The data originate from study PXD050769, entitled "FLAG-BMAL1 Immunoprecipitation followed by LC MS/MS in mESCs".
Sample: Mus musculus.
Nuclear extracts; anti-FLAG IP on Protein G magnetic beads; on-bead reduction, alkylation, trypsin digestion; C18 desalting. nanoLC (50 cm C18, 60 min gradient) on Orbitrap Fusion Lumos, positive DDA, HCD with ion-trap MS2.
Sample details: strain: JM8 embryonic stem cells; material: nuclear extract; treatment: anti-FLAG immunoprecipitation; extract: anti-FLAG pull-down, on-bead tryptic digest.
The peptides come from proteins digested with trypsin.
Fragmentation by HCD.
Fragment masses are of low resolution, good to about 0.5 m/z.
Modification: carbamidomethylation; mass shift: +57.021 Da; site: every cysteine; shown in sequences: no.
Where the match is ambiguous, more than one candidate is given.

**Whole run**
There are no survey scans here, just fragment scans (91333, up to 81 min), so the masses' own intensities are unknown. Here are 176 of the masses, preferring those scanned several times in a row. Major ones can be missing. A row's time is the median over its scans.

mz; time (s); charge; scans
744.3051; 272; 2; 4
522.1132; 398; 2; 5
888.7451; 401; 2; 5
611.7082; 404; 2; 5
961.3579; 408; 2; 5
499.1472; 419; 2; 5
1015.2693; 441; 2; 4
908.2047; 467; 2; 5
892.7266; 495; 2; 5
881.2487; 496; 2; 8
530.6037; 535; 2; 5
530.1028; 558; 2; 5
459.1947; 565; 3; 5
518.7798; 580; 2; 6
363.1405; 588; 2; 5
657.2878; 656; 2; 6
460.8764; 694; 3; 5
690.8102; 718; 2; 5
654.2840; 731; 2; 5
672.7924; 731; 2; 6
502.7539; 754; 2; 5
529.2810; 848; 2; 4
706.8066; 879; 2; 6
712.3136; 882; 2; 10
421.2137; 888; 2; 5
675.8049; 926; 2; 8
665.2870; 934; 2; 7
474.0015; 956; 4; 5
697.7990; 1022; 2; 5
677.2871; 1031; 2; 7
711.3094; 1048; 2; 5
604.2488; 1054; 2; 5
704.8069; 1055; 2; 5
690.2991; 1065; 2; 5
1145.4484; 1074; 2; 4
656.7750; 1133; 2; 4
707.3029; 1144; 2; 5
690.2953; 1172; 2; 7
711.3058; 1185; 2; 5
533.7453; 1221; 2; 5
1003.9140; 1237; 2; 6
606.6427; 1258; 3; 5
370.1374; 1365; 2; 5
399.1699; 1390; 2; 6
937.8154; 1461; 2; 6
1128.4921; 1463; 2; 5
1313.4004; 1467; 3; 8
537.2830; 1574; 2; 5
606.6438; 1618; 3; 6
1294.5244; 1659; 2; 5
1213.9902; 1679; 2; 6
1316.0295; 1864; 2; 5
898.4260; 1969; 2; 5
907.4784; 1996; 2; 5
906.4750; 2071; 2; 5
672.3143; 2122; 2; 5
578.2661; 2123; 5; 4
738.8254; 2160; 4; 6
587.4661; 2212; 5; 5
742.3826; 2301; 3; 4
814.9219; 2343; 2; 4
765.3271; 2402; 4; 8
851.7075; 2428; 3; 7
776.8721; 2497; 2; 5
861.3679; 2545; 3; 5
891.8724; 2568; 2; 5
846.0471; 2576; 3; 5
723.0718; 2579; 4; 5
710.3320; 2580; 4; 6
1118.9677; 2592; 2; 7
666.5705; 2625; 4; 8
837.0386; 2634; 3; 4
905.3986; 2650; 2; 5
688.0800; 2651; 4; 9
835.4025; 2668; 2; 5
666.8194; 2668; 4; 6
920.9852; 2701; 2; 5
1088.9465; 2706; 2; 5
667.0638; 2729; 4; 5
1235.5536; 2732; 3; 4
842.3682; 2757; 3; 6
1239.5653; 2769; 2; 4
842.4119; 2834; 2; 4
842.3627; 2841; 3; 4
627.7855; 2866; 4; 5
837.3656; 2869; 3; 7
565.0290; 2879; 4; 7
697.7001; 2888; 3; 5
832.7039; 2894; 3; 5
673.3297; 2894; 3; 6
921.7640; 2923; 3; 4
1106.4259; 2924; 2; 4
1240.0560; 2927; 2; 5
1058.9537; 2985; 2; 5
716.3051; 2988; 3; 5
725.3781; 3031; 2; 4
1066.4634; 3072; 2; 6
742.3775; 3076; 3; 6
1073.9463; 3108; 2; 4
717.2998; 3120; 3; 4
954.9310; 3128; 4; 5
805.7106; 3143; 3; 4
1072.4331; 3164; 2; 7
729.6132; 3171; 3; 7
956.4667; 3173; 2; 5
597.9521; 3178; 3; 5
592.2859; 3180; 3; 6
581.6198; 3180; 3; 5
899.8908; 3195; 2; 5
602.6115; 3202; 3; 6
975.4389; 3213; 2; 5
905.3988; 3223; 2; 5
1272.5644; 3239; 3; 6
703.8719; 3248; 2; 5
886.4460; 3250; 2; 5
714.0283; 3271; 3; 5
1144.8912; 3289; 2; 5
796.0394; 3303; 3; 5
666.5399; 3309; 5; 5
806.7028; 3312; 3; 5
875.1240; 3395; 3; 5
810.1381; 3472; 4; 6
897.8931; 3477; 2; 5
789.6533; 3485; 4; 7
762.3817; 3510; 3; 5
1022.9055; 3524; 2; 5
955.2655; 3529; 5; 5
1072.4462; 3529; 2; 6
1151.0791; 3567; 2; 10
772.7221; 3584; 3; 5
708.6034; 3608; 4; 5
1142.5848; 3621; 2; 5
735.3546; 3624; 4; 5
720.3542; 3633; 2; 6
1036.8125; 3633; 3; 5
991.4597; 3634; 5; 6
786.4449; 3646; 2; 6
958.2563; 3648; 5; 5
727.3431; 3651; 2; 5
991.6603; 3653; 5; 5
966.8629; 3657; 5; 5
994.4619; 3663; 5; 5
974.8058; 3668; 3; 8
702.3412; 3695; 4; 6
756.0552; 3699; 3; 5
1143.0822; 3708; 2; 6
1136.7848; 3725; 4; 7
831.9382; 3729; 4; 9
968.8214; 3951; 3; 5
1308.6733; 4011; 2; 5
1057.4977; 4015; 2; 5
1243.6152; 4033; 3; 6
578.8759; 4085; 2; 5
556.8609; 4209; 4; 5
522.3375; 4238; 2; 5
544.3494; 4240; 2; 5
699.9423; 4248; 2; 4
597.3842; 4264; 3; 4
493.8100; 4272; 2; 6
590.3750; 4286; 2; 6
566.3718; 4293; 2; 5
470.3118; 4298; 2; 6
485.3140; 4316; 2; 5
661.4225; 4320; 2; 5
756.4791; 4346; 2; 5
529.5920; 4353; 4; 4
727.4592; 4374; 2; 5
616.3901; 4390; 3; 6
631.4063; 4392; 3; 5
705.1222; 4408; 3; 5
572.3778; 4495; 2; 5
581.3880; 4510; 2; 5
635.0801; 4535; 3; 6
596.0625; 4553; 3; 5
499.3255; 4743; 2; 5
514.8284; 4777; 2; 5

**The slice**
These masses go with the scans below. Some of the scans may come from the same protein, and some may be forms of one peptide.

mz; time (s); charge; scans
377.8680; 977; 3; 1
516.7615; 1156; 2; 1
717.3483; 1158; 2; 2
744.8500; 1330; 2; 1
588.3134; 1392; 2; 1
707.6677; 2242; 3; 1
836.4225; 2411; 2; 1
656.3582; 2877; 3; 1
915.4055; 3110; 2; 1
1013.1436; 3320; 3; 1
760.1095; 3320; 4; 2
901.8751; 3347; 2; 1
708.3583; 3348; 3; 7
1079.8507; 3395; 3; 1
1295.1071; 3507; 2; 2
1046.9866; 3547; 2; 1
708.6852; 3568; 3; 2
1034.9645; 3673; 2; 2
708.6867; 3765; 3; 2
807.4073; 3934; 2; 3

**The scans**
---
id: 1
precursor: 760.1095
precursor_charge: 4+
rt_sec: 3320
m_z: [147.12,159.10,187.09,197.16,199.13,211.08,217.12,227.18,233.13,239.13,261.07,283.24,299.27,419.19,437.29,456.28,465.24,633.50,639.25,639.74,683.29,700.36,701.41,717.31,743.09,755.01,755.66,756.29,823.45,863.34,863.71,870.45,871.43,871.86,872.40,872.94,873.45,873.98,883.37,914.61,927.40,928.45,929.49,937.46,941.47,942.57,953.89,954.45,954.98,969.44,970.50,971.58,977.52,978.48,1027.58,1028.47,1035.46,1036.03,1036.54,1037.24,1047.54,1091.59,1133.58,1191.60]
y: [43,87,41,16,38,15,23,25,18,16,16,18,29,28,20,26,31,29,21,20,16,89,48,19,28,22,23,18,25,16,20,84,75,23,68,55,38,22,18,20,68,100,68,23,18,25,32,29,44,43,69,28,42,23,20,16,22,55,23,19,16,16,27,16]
Best match: RVEAEDLGVYYCFQGSHVPYTFGGGTK, 0.90
From: a variant or close relative of If kappa light chain (Igkc, A2NHM3)
Peak identities: 147.12 is y1; 239.13 is b2-NH3; 419.19 is y5; 456.28 is b4; 683.29 is b6-NH3; 700.36 is b6; 701.41 is b6 13C; 755.66 is precursor-H2O++++; 870.45 is b8; 871.86 is y16++; 927.40 is y9; 928.45 is y25+++; 941.47 is a9; 953.89 is y17++; 969.44 is b9; 1035.46 is y18++

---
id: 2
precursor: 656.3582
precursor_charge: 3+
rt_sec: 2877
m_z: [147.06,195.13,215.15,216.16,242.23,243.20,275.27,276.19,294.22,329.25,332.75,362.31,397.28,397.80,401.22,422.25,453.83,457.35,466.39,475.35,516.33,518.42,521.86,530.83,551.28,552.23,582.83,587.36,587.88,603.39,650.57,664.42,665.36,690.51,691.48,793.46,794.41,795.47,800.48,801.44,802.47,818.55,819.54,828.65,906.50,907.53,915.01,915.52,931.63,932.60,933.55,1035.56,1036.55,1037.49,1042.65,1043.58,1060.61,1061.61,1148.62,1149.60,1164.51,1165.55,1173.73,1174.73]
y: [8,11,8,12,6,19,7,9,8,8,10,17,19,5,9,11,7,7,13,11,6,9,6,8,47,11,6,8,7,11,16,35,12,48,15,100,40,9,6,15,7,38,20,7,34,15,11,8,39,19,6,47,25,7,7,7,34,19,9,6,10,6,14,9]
Best match: HGVQELEIELQSQLSKK at M+1, 0.90
From: Keratin, type I cytoskeletal 9 (KRT9, P35527, Homo sapiens) (or a close relative), a common contaminant
Peak identities: 147.06 is y1; 195.13 is b2; 275.27 is y2; 276.19 is b3-H2O or b5++; 294.22 is b3; 332.75 is b6++; 362.31 is y3; 397.28 is b7++; 422.25 is b4; 453.83 is b8++; 466.39 is y8++; 475.35 is y4; 518.42 is b9++; 521.86 is y9-H2O++; 530.83 is y9++; 551.28 is b5; 552.23 is b5 13C; 587.36 is y10++; 603.39 is y5; 664.42 is b6; 665.36 is b6 13C; 690.51 is y6; 691.48 is y6 13C; 793.46 is b7; 794.41 is b7 13C; 800.48 is y7-H2O; 801.44 is y7-NH3; 802.47 is y7-NH3 13C; 818.55 is y7; 819.54 is y7 13C; 906.50 is b8; 907.53 is b8 13C; 915.01 is y16++; 931.63 is y8; 932.60 is y8 13C; 1035.56 is b9; 1036.55 is b9 13C; 1042.65 is y9-H2O; 1060.61 is y9; 1061.61 is y9 13C; 1148.62 is b10; 1149.60 is b10 13C; 1173.73 is y10; 1174.73 is y10 13C

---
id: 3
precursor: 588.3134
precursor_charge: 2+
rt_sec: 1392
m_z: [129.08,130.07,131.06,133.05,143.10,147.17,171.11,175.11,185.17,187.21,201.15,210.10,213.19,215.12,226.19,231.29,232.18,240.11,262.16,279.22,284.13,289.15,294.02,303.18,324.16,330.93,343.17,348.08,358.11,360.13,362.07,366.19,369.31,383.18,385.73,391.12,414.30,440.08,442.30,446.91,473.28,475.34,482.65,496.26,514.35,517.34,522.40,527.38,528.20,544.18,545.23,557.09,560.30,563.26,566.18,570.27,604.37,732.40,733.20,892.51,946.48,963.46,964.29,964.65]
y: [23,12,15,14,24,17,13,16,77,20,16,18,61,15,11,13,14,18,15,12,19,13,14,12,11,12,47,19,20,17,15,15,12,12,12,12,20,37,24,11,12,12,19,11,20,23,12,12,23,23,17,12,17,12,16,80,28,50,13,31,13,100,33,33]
Best match: VLACQSTLQR, 0.99
From: Zinc finger protein 936 (Zfp936, Q3ULA8)
Peak identities: 175.11 is y1; 185.17 is a2; 213.19 is b2; 284.13 is b3; 303.18 is y2; 446.91 is y7++; 517.34 is y4; 604.37 is y5; 732.40 is y6; 892.51 is y7; 946.48 is y8-NH3; 963.46 is y8; 964.29 is y8 13C

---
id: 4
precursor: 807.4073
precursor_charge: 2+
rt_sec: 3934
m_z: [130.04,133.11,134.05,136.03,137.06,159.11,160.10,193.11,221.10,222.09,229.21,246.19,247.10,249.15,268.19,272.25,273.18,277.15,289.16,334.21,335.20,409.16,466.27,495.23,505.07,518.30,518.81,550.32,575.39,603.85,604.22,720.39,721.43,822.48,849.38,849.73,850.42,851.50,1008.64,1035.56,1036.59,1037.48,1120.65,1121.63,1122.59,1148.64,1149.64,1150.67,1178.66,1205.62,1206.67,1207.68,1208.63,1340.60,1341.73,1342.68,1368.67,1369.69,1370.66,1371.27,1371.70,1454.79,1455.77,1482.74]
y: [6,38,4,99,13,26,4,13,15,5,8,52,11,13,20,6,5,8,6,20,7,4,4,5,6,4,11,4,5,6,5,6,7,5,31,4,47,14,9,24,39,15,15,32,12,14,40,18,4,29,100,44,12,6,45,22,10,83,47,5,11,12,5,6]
Best match: ASISCRSSQSIVYR, 0.45; or anything else, 0.55
From: a variant or close relative of If kappa light chain (Igkc, A2NHM3), if the peptide is right
Peak identities: 136.03 is imm Y; 159.11 is b2; 272.25 is b3; 550.32 is y4; 849.38 is b8

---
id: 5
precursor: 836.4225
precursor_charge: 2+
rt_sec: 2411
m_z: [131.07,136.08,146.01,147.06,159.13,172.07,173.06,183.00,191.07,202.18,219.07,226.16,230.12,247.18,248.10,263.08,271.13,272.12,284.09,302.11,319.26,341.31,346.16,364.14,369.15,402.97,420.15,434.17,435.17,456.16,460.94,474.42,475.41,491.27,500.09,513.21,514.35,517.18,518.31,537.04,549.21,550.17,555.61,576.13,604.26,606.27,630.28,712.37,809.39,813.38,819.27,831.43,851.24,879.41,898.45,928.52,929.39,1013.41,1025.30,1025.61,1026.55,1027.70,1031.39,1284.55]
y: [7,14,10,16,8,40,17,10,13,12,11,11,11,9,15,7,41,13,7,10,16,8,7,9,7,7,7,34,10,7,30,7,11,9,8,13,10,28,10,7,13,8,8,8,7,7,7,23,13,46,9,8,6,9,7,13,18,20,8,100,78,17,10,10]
Best match: not identified

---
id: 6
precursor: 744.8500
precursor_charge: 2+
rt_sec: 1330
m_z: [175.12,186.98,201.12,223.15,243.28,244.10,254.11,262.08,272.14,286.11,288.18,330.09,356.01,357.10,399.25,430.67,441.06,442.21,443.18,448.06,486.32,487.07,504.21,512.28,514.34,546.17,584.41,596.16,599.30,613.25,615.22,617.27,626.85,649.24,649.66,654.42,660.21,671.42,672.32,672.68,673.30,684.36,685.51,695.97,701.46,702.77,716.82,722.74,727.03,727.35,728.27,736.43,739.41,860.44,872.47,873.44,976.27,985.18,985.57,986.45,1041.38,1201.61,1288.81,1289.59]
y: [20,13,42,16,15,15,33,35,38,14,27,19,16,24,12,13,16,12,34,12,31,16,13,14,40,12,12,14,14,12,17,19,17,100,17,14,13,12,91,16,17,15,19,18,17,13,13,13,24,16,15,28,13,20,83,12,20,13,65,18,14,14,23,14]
Best match: AESSELEAGTAGNPR, 0.99
From: DBF4-type zinc finger-containing protein 2 homolog (Zdbf2, Q5SS00)
Peak identities: 175.12 is y1; 201.12 is b2; 254.11 is y2-H2O; 272.14 is y2; 288.18 is b3; 357.10 is b4-H2O; 443.18 is y4; 486.32 is b5-H2O; 504.21 is b5; 514.34 is y5; 599.30 is b6-H2O; 615.22 is y6; 617.27 is b6; 672.32 is y7; 872.47 is y9; 873.44 is y9 13C; 985.57 is y10; 986.45 is y10 13C; 1201.61 is y12

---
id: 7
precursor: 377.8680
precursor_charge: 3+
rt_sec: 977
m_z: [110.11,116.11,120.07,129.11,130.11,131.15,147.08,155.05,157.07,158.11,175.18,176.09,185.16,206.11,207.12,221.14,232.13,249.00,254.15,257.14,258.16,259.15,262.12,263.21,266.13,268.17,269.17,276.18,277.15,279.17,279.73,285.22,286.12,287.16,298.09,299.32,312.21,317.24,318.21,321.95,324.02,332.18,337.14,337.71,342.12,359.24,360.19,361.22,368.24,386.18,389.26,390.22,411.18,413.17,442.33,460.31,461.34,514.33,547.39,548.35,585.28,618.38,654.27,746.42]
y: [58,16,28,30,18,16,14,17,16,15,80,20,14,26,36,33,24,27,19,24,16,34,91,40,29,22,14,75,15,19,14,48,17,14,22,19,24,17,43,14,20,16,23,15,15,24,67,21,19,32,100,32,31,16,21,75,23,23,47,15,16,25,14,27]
Best match: TFHQASALTR, 0.99
From: Zinc finger protein 655 (Znf655, Q9CZP3)
Peak identities: 110.11 is imm H; 120.07 is imm F; 175.18 is y1; 221.14 is a2; 276.18 is y2; 337.14 is b6++; 386.18 is b3; 389.26 is y3; 390.22 is y3 13C; 442.33 is y8++ or y4-H2O; 460.31 is y4; 461.34 is y4 13C; 514.33 is b4; 547.39 is y5; 548.35 is y5 13C; 585.28 is b5; 618.38 is y6; 654.27 is b6-H2O; 746.42 is y7

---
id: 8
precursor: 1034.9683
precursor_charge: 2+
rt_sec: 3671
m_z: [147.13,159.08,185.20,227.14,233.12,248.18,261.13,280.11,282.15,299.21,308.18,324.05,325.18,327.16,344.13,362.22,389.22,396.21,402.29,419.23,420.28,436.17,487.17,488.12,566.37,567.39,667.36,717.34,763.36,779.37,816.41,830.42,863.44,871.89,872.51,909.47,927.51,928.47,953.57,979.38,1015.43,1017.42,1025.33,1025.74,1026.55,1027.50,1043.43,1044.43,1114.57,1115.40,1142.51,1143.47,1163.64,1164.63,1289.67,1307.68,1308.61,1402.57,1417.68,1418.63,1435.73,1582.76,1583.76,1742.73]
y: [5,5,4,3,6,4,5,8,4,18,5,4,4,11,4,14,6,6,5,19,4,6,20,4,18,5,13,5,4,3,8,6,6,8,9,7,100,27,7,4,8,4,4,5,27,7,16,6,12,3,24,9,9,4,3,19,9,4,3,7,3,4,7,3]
Compared with scan 1, this peptide measures about 968.49 Da lighter. Recurring here: that scan's y1, y5, y9 and y16++.
Best match: YYCFQGSHVPYTFGGGTK, 0.99
From: a variant or close relative of If kappa light chain (Igkc, A2NHM3)
Peak identities: 147.13 is y1; 248.18 is y2; 299.21 is a2; 327.16 is b2; 344.13 is y4-H2O; 362.22 is y4; 402.29 is y5-NH3; 419.23 is y5; 420.28 is y5 13C; 487.17 is b3; 488.12 is b3 13C; 566.37 is y6; 567.39 is y6 13C; 667.36 is y7; 830.42 is y8; 871.89 is y16++; 909.47 is y9-H2O; 927.51 is y9; 928.47 is y9 13C; 1015.43 is a8; 1025.33 is b8-H2O; 1026.55 is y10; 1027.50 is y10 13C; 1043.43 is b8; 1044.43 is b8 13C; 1114.57 is a9; 1142.51 is b9; 1143.47 is b9 13C; 1163.64 is y11; 1164.63 is y11 13C; 1289.67 is y13-H2O; 1307.68 is y13; 1308.61 is y13 13C; 1402.57 is b11; 1417.68 is y14-H2O; 1418.63 is y14-NH3; 1435.73 is y14; 1582.76 is y15; 1742.73 is y16

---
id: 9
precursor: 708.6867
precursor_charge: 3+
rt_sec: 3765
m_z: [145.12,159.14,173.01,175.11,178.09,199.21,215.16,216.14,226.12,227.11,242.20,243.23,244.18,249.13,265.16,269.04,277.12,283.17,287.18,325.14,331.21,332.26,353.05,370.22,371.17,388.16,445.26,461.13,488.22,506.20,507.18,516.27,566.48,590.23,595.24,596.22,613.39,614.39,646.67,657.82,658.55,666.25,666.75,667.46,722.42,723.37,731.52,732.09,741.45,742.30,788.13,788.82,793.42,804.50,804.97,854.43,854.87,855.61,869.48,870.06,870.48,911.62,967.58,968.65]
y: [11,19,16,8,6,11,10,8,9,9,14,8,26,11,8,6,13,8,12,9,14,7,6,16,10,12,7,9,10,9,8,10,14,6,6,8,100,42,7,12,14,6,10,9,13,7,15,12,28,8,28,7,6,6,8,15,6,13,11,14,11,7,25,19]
Best match: DGNTYLEWYLQKPGQSPK, 0.70; or N(+0.98)GNTYLEWYLQKPGQSPK, 0.20
From: If kappa light chain (Igkc, A2NHM3) (or a close relative), if the peptide is right
Peak identities, taking the likeliest candidate: 145.12 is a2; 159.14 is imm W; 173.01 is b2; 227.11 is y2-NH3; 244.18 is y2; 269.04 is b3-H2O; 287.18 is b3; 331.21 is y3; 370.22 is b4-H2O; 388.16 is b4; 516.27 is y5; 595.24 is y6-H2O; 613.39 is y6; 614.39 is y6 13C; 666.25 is y11++; 741.45 is y7; 742.30 is y7 13C; 793.42 is b7; 804.97 is b13++; 869.48 is y8

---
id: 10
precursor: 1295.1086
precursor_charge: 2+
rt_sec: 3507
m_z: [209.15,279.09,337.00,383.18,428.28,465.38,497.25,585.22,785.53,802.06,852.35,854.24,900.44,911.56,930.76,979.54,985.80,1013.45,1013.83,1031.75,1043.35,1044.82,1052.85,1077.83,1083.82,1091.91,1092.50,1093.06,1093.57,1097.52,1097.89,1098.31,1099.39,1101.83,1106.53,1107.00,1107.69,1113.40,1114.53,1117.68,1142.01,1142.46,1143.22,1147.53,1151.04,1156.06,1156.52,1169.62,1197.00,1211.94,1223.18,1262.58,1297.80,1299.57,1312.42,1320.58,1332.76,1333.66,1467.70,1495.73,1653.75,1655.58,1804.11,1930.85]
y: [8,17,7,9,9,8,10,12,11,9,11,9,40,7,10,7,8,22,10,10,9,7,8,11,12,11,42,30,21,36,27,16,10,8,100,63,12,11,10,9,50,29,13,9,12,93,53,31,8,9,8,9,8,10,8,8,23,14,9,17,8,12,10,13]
Best match: ISRVEAEDLGVYYCFQGSHVPY, 0.99
From: a variant or close relative of If kappa light chain (Igkc, A2NHM3)
Peak identities: 279.09 is y2; 428.28 is a4; 497.25 is y4-H2O; 785.53 is b7; 900.44 is b8; 1013.45 is b9; 1097.52 is b19-H2O++; 1106.53 is b19++; 1156.06 is b20++; 1169.62 is b11; 1332.76 is b12; 1333.66 is b12 13C; 1467.70 is a13; 1495.73 is b13; 1930.85 is b16

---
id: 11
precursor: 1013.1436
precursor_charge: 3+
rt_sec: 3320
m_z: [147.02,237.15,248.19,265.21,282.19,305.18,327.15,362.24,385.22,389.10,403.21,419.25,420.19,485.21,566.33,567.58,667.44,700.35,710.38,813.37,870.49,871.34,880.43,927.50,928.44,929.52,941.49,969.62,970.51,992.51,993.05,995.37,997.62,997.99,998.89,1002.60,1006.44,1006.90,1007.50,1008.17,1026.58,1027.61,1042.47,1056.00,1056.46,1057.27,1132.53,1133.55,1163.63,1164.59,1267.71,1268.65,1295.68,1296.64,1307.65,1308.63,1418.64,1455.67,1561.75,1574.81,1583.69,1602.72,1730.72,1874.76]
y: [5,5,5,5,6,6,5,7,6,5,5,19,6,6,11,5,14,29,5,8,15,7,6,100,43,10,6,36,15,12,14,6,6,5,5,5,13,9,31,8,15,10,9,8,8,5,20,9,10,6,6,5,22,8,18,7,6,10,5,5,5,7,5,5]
Same neutral mass as scan 1, in a different charge state and at about the same time. The peaks in common include that scan's b6, b8, b9, y1, y5 and y9.
Best match: RVEAEDLGVYYCFQGSHVPYTFGGGTK, 0.99
From: a variant or close relative of If kappa light chain (Igkc, A2NHM3)
Peak identities: 147.02 is y1; 248.19 is y2; 305.18 is y3; 362.24 is y4; 385.22 is b3; 419.25 is y5; 420.19 is y5 13C; 485.21 is b9++; 566.33 is y6; 667.44 is y7; 700.35 is b6; 870.49 is b8; 871.34 is b8 13C; 927.50 is y9; 928.44 is y9 13C; 969.62 is b9; 970.51 is b9 13C; 997.62 is b17-H2O++; 1006.44 is b17++; 1007.50 is precursor-H2O+++; 1026.58 is y10; 1027.61 is y10 13C; 1056.46 is b18++; 1132.53 is b10; 1133.55 is b10 13C; 1163.63 is y11; 1164.59 is y11 13C; 1267.71 is a11; 1295.68 is b11; 1296.64 is b11 13C; 1307.65 is y13; 1308.63 is y13 13C; 1418.64 is y14-NH3; 1455.67 is b12; 1602.72 is b13; 1730.72 is b14; 1874.76 is b16

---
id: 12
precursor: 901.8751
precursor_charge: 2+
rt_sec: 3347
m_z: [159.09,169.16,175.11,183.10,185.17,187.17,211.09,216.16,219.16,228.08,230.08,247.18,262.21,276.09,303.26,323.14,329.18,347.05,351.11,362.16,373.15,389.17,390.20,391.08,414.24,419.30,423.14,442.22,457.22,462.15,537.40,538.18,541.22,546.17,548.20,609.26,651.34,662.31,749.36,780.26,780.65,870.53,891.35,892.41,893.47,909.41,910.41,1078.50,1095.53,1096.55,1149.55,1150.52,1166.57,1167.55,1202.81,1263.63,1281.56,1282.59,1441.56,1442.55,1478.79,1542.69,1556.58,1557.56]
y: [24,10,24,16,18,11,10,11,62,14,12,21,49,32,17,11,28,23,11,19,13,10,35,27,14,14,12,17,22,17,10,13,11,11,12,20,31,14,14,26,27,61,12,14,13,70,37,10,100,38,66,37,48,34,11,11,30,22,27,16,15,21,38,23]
Best match: VFDCDAWEENFSQR, 0.99
From: Zinc finger protein 655 (Znf655, Q9CZP3)
Peak identities: 159.09 is imm W; 175.11 is y1; 219.16 is a2; 230.08 is b2-NH3; 247.18 is b2; 303.26 is y2; 362.16 is b3; 373.15 is y3-NH3; 390.20 is y3; 537.40 is y4; 548.20 is y8++; 609.26 is a5; 651.34 is y5; 780.26 is y6; 892.41 is y7-NH3; 909.41 is y7; 910.41 is y7 13C; 1078.50 is y8-NH3; 1095.53 is y8; 1096.55 is y8 13C; 1166.57 is y9; 1167.55 is y9 13C; 1263.63 is y10-H2O; 1281.56 is y10; 1282.59 is y10 13C; 1441.56 is y11; 1442.55 is y11 13C; 1556.58 is y12; 1557.56 is y12 13C

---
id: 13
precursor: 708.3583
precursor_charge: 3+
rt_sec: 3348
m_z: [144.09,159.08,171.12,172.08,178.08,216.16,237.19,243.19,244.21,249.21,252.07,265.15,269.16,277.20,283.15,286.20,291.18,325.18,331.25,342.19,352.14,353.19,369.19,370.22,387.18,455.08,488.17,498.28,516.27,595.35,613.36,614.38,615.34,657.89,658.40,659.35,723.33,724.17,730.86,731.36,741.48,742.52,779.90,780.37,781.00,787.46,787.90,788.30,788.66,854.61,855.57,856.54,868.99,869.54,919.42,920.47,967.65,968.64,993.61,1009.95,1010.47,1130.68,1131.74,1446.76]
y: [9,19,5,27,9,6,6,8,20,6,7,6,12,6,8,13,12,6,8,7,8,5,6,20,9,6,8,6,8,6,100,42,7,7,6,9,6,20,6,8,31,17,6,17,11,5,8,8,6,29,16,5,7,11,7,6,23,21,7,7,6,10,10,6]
Best match: NGNTYLEWYLQKPGQSPK, 0.99
From: If kappa light chain (Igkc, A2NHM3)
Peak identities: 144.09 is a2; 159.08 is imm W; 172.08 is b2; 244.21 is y2; 269.16 is b3-NH3; 286.20 is b3; 331.25 is y3; 369.19 is b4-H2O; 370.22 is b4-NH3; 387.18 is b4; 498.28 is y5-H2O; 516.27 is y5; 595.35 is y6-H2O; 613.36 is y6; 614.38 is y6 13C; 730.86 is y12++; 741.48 is y7; 742.52 is y7 13C; 787.90 is y13++; 868.99 is y14++; 869.54 is y8; 919.42 is y15++; 967.65 is y16-H2O++

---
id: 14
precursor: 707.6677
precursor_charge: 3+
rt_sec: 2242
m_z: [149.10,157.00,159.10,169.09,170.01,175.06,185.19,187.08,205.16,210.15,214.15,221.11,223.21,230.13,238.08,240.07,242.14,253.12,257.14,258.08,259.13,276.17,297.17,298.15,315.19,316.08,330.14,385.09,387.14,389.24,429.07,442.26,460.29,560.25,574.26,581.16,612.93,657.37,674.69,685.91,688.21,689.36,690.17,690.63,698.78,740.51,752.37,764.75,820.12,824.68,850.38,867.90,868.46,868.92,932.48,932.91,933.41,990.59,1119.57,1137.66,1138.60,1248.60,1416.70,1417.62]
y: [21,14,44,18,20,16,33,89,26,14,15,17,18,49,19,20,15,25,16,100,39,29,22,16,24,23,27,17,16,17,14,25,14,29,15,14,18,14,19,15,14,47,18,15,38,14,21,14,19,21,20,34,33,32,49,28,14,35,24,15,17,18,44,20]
Best match: AWESGSSPAEEGEFSKGPIR, 0.99
From: RE1-silencing transcription factor (Rest, Q8VIG1)
Peak identities: 157.00 is y1-H2O; 159.10 is imm W; 175.06 is y1; 230.13 is a2; 240.07 is b2-H2O; 258.08 is b2; 387.14 is b3; 442.26 is y4; 560.25 is y10++; 657.37 is y6; 752.37 is y14++; 824.68 is y16++; 867.90 is y17++; 932.48 is y18++; 990.59 is y9; 1119.57 is y10; 1248.60 is y11; 1416.70 is y13; 1417.62 is y13 13C

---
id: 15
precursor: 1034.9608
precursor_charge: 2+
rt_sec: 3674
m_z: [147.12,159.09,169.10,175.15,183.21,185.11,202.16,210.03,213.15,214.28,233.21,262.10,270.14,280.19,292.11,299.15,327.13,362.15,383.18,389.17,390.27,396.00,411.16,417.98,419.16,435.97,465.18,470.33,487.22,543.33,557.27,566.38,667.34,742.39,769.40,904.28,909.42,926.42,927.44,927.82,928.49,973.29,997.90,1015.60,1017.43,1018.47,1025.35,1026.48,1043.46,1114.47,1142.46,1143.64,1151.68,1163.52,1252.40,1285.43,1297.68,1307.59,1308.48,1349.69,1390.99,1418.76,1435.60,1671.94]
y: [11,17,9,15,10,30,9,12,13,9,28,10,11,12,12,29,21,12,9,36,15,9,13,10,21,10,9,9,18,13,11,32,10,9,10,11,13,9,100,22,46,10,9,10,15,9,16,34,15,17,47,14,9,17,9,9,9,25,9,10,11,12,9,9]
Same precursor as scan 8 and at about the same time. The peaks in common include that scan's y5, y6, y7, y9, y10, y11, y13 and y14.
Best match: YYCFQGSHVPYTFGGGTK, 0.99
From: a variant or close relative of If kappa light chain (Igkc, A2NHM3)
Peak identities: 147.12 is y1; 299.15 is a2; 327.13 is b2; 362.15 is y4; 419.16 is y5; 487.22 is b3; 566.38 is y6; 667.34 is y7; 909.42 is y9-H2O; 927.44 is y9; 1025.35 is b8-H2O; 1026.48 is y10; 1043.46 is b8; 1114.47 is a9; 1142.46 is b9; 1143.64 is b9 13C; 1163.52 is y11; 1307.59 is y13; 1308.48 is y13 13C; 1418.76 is y14-NH3; 1435.60 is y14

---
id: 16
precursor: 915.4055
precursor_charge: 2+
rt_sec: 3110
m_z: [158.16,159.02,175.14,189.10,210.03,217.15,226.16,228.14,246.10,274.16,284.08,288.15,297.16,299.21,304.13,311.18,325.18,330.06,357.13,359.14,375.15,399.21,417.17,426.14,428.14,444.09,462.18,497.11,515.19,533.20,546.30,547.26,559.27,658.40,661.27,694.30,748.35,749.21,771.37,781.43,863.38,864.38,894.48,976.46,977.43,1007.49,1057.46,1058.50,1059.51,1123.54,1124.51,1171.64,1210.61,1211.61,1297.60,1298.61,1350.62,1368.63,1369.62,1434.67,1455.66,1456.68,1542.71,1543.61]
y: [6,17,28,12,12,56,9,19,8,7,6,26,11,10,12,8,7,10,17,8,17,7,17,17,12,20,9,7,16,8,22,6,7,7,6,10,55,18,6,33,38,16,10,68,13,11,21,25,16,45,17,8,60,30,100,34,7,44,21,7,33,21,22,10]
Best match: TDASSASSFLDSDELER, 0.99
From: RNA-binding protein 39 (Rbm39, Q8VH51)
Peak identities: 158.16 is y1-NH3; 175.14 is y1; 189.10 is a2; 217.15 is b2; 288.15 is b3; 304.13 is y2; 357.13 is b4-H2O; 375.15 is b4; 399.21 is y3-H2O; 417.17 is y3; 444.09 is b5-H2O; 462.18 is b5; 515.19 is b6-H2O; 533.20 is b6; 546.30 is y4; 547.26 is y4 13C; 661.27 is y5; 748.35 is y6; 749.21 is y6 13C; 863.38 is y7; 864.38 is y7 13C; 976.46 is y8; 977.43 is y8 13C; 1123.54 is y9; 1124.51 is y9 13C; 1210.61 is y10; 1211.61 is y10 13C; 1297.60 is y11; 1298.61 is y11 13C; 1350.62 is y12-H2O; 1368.63 is y12; 1369.62 is y12 13C; 1455.66 is y13; 1456.68 is y13 13C; 1542.71 is y14; 1543.61 is y14 13C

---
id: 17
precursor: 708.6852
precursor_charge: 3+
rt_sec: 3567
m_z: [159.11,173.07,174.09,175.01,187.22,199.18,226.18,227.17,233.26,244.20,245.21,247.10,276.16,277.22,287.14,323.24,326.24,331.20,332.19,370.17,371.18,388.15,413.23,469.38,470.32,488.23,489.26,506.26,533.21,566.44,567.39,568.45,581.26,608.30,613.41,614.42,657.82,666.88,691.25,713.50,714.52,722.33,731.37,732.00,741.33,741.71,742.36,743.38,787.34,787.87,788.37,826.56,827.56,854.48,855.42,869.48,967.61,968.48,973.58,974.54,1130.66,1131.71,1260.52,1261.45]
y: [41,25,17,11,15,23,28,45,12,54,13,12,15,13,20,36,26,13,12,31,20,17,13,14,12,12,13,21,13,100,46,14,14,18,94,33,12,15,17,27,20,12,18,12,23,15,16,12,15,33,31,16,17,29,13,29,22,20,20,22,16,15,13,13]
Best match: DGNTYLEWYLQKPGQSPK, 0.70; or N(+0.98)GNTYLEWYLQKPGQSPK, 0.20
From: If kappa light chain (Igkc, A2NHM3) (or a close relative), if the peptide is right
Peak identities, taking the likeliest candidate: 159.11 is imm W; 173.07 is b2; 226.18 is y2-H2O; 227.17 is y2-NH3; 244.20 is y2; 287.14 is b3; 331.20 is y3; 370.17 is b4-H2O; 388.15 is b4; 533.21 is b5-H2O; 613.41 is y6; 614.42 is y6 13C; 731.37 is y12++; 741.33 is y7; 787.87 is y13++; 869.48 is y8

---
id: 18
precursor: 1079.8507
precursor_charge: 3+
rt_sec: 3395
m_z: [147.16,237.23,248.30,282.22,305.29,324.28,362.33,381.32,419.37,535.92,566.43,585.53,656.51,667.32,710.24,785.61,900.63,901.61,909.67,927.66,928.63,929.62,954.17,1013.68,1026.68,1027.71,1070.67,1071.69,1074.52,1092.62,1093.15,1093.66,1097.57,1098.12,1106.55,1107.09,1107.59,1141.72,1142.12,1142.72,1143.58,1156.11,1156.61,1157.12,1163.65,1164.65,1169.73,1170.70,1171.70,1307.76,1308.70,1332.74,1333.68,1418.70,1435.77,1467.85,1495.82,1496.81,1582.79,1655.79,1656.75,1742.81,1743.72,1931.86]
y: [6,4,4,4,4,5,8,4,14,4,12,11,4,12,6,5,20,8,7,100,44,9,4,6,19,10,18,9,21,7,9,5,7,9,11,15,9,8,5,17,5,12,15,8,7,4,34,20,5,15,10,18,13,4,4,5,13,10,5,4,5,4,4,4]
Compared with scan 11, the neutral mass is about 200.12 Da heavier. The peaks in common include that scan's y3, y4, y5, y6, y9, y10, y11 and y13. Shifted by that mass, divided by the ion's charge: that scan's b6 to 900.63 (b8 here), b8 to 1070.67 (b10 here), b10 to 1332.74 (b12 here), b12 to 1655.79 (b14 here), b17++ to 1106.55 (b19++ here).
Best match: ISRVEAEDLGVYYCFQGSHVPYTFGGGTK, 0.99
From: a variant or close relative of If kappa light chain (Igkc, A2NHM3)
Peak identities: 147.16 is y1; 248.30 is y2; 305.29 is y3; 362.33 is y4; 419.37 is y5; 535.92 is b10++; 566.43 is y6; 585.53 is b5 or b11++; 656.51 is b6; 667.32 is y7 or b12++; 785.61 is b7; 900.63 is b8; 901.61 is b8 13C; 909.67 is y9-H2O; 927.66 is y9; 928.63 is y9 13C; 1013.68 is b9; 1026.68 is y10; 1027.71 is y10 13C; 1070.67 is b10; 1071.69 is b10 13C; 1097.57 is b19-H2O++; 1106.55 is b19++; 1141.72 is a11; 1156.11 is b20++; 1163.65 is y11; 1164.65 is y11 13C; 1169.73 is b11 or y21++; 1307.76 is y13; 1308.70 is y13 13C; 1332.74 is b12; 1333.68 is b12 13C; 1418.70 is y14-NH3; 1435.77 is y14; 1495.82 is b13 or b27++; 1582.79 is y15; 1655.79 is b14; 1656.75 is b14 13C; 1742.81 is y16; 1743.72 is y16 13C

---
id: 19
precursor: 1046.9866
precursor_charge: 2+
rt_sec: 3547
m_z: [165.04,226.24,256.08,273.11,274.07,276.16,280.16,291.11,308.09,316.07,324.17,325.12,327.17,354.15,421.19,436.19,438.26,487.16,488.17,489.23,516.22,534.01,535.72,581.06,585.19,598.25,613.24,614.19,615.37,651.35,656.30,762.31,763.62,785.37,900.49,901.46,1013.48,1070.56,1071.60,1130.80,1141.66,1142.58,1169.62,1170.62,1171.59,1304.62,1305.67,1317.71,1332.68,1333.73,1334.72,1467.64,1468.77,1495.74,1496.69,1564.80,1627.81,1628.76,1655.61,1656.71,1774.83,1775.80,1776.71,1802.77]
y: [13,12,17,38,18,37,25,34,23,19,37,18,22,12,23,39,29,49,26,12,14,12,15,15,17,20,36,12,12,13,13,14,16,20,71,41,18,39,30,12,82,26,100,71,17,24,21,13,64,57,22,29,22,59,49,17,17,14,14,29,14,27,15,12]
Relative to scan 10, the neutral mass is about 496.24 Da lighter. Recurring here: that scan's b7, b8, b9, b11, b12 and b13.
Best match: ISRVEAEDLGVYYCFQGS, 0.99
From: If kappa light chain (Igkc, A2NHM3)
Peak identities: 273.11 is y3-H2O; 291.11 is y3; 421.19 is y4-NH3; 438.26 is b4-H2O or y4; 585.19 is b5; 598.25 is y5; 656.30 is b6; 785.37 is b7; 900.49 is b8; 901.46 is b8 13C; 1013.48 is b9; 1070.56 is b10; 1071.60 is b10 13C; 1169.62 is b11; 1170.62 is b11 13C; 1332.68 is b12; 1333.73 is b12 13C; 1495.74 is b13; 1496.69 is b13 13C; 1627.81 is a14; 1774.83 is a15; 1802.77 is b15

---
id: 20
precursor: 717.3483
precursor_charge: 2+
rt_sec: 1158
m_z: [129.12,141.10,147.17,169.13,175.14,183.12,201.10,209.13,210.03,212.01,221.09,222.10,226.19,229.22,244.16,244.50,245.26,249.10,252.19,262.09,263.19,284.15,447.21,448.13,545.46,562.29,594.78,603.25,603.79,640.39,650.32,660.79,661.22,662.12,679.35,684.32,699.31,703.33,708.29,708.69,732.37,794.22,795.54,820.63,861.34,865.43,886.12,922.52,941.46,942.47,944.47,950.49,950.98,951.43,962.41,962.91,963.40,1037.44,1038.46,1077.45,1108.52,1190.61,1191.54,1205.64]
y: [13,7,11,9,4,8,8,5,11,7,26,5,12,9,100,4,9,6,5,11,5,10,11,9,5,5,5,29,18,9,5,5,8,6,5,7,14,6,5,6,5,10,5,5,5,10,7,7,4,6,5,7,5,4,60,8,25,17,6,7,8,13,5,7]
Best match: IDPAN(+0.98)GNTKYDPK, 0.98
From: IgM heavy chain variable region (K7U5T7)
Peak identities: 129.12 is y1-H2O; 147.17 is y1; 201.10 is a2; 226.19 is y2-H2O; 229.22 is b2; 244.16 is y2; 603.25 is y11++; 650.32 is y5; 660.79 is y12++; 865.43 is y7; 922.52 is y8; 1037.44 is y9; 1038.46 is y9 13C; 1108.52 is y10; 1190.61 is b11; 1191.54 is b11 13C; 1205.64 is y11

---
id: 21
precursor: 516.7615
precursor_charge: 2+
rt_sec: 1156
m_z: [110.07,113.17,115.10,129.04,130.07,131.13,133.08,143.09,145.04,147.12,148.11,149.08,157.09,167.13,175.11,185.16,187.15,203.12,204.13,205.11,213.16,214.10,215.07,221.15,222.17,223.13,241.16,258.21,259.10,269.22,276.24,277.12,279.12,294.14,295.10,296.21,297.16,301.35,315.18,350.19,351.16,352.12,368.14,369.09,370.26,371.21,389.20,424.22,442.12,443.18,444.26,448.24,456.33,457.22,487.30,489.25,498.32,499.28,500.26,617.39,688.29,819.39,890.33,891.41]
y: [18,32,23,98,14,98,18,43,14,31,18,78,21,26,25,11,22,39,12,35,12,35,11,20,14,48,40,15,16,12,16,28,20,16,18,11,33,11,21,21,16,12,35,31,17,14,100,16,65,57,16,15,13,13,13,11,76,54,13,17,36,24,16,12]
Best match: AAAMANNLQ(+0.98)K, 0.98
From: RNA-binding protein 39 (Rbm39, Q8VH51)
Peak identities: 115.10 is a2; 129.04 is y1-H2O; 143.09 is b2; 147.12 is y1; 214.10 is b3; 258.21 is y2-H2O; 259.10 is y2-NH3; 276.24 is y2; 389.20 is y3; 617.39 is y5; 688.29 is y6; 819.39 is y7; 890.33 is y8

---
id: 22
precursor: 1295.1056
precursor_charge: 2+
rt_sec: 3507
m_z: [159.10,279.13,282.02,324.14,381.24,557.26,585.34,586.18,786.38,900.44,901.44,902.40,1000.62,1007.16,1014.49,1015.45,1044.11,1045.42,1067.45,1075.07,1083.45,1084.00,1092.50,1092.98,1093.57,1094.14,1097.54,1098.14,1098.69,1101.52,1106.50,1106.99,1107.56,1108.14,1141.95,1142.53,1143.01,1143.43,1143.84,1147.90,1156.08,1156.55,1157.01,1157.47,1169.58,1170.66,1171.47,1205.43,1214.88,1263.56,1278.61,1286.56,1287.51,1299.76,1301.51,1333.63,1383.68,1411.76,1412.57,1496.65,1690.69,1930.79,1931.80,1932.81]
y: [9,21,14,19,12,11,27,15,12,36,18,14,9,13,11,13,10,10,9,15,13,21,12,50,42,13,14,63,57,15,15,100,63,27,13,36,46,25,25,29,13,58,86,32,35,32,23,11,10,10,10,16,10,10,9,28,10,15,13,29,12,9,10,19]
The same precursor as scan 10 and at about the same time. Shared peaks include scan 10's b8, b11, b16, b19++, b20++ and y2.
Best match: ISRVEAEDLGVYYCFQGSHVPY, 0.55; or anything else, 0.45
From: a variant or close relative of If kappa light chain (Igkc, A2NHM3), if the peptide is right
Peak identities: 279.13 is y2; 557.26 is a5; 585.34 is b5; 900.44 is b8; 901.44 is b8 13C; 1067.45 is y18++; 1106.99 is b19++; 1156.08 is b20++; 1169.58 is b11; 1170.66 is b11 13C; 1930.79 is b16; 1931.80 is b16 13C

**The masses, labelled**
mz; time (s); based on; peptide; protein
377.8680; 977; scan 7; TFHQASALTR; Znf655
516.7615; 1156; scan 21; AAAMANNLQ(+0.98)K; Rbm39
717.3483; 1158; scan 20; IDPAN(+0.98)GNTKYDPK; IgM heavy chain variable region (K7U5T7)
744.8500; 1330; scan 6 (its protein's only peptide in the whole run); AESSELEAGTAGNPR; Zdbf2 (rests on one peptide)
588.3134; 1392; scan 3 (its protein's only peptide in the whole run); VLACQSTLQR; Zfp936 (rests on one peptide)
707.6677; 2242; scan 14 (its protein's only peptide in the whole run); AWESGSSPAEEGEFSKGPIR; Rest (rests on one peptide)
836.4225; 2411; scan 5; unassigned; -
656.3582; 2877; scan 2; HGVQELEIELQSQLSKK at M+1; KRT9 of Homo sapiens (or a close relative), a contaminant
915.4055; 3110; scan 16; TDASSASSFLDSDELER; Rbm39
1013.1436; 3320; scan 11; RVEAEDLGVYYCFQGSHVPYTFGGGTK; a variant or close relative of Igkc
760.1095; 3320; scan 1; RVEAEDLGVYYCFQGSHVPYTFGGGTK; a variant or close relative of Igkc
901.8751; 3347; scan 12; VFDCDAWEENFSQR; Znf655
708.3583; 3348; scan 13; NGNTYLEWYLQKPGQSPK; Igkc
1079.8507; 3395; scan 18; ISRVEAEDLGVYYCFQGSHVPYTFGGGTK; a variant or close relative of Igkc
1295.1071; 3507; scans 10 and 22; ISRVEAEDLGVYYCFQGSHVPY; a variant or close relative of Igkc
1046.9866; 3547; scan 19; ISRVEAEDLGVYYCFQGS; Igkc
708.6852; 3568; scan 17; DGNTYLEWYLQKPGQSPK (uncertain); Igkc (or a close relative), if the peptide is right
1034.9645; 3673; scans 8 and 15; YYCFQGSHVPYTFGGGTK; a variant or close relative of Igkc
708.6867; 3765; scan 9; DGNTYLEWYLQKPGQSPK (uncertain); Igkc (or a close relative), if the peptide is right
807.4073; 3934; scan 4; ASISCRSSQSIVYR (only a guess); a variant or close relative of Igkc, if the peptide is right

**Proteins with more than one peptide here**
- Scans 1, 8, 10, 11, 13, 15, 18 and 19: 6 peptides of If kappa light chain (Igkc, A2NHM3) or of its close relatives. Scans 4, 9, 17 and 22 may belong here too.
- Scans 7 and 12: 2 peptides of Zinc finger protein 655 (Znf655, Q9CZP3). These scans cover residues 251-260 and 494-507 of its 541 residues.
- Scans 16 and 21: 2 peptides of RNA-binding protein 39 (Rbm39, Q8VH51). These scans cover residues 235-244 and 330-346 of its 530 residues.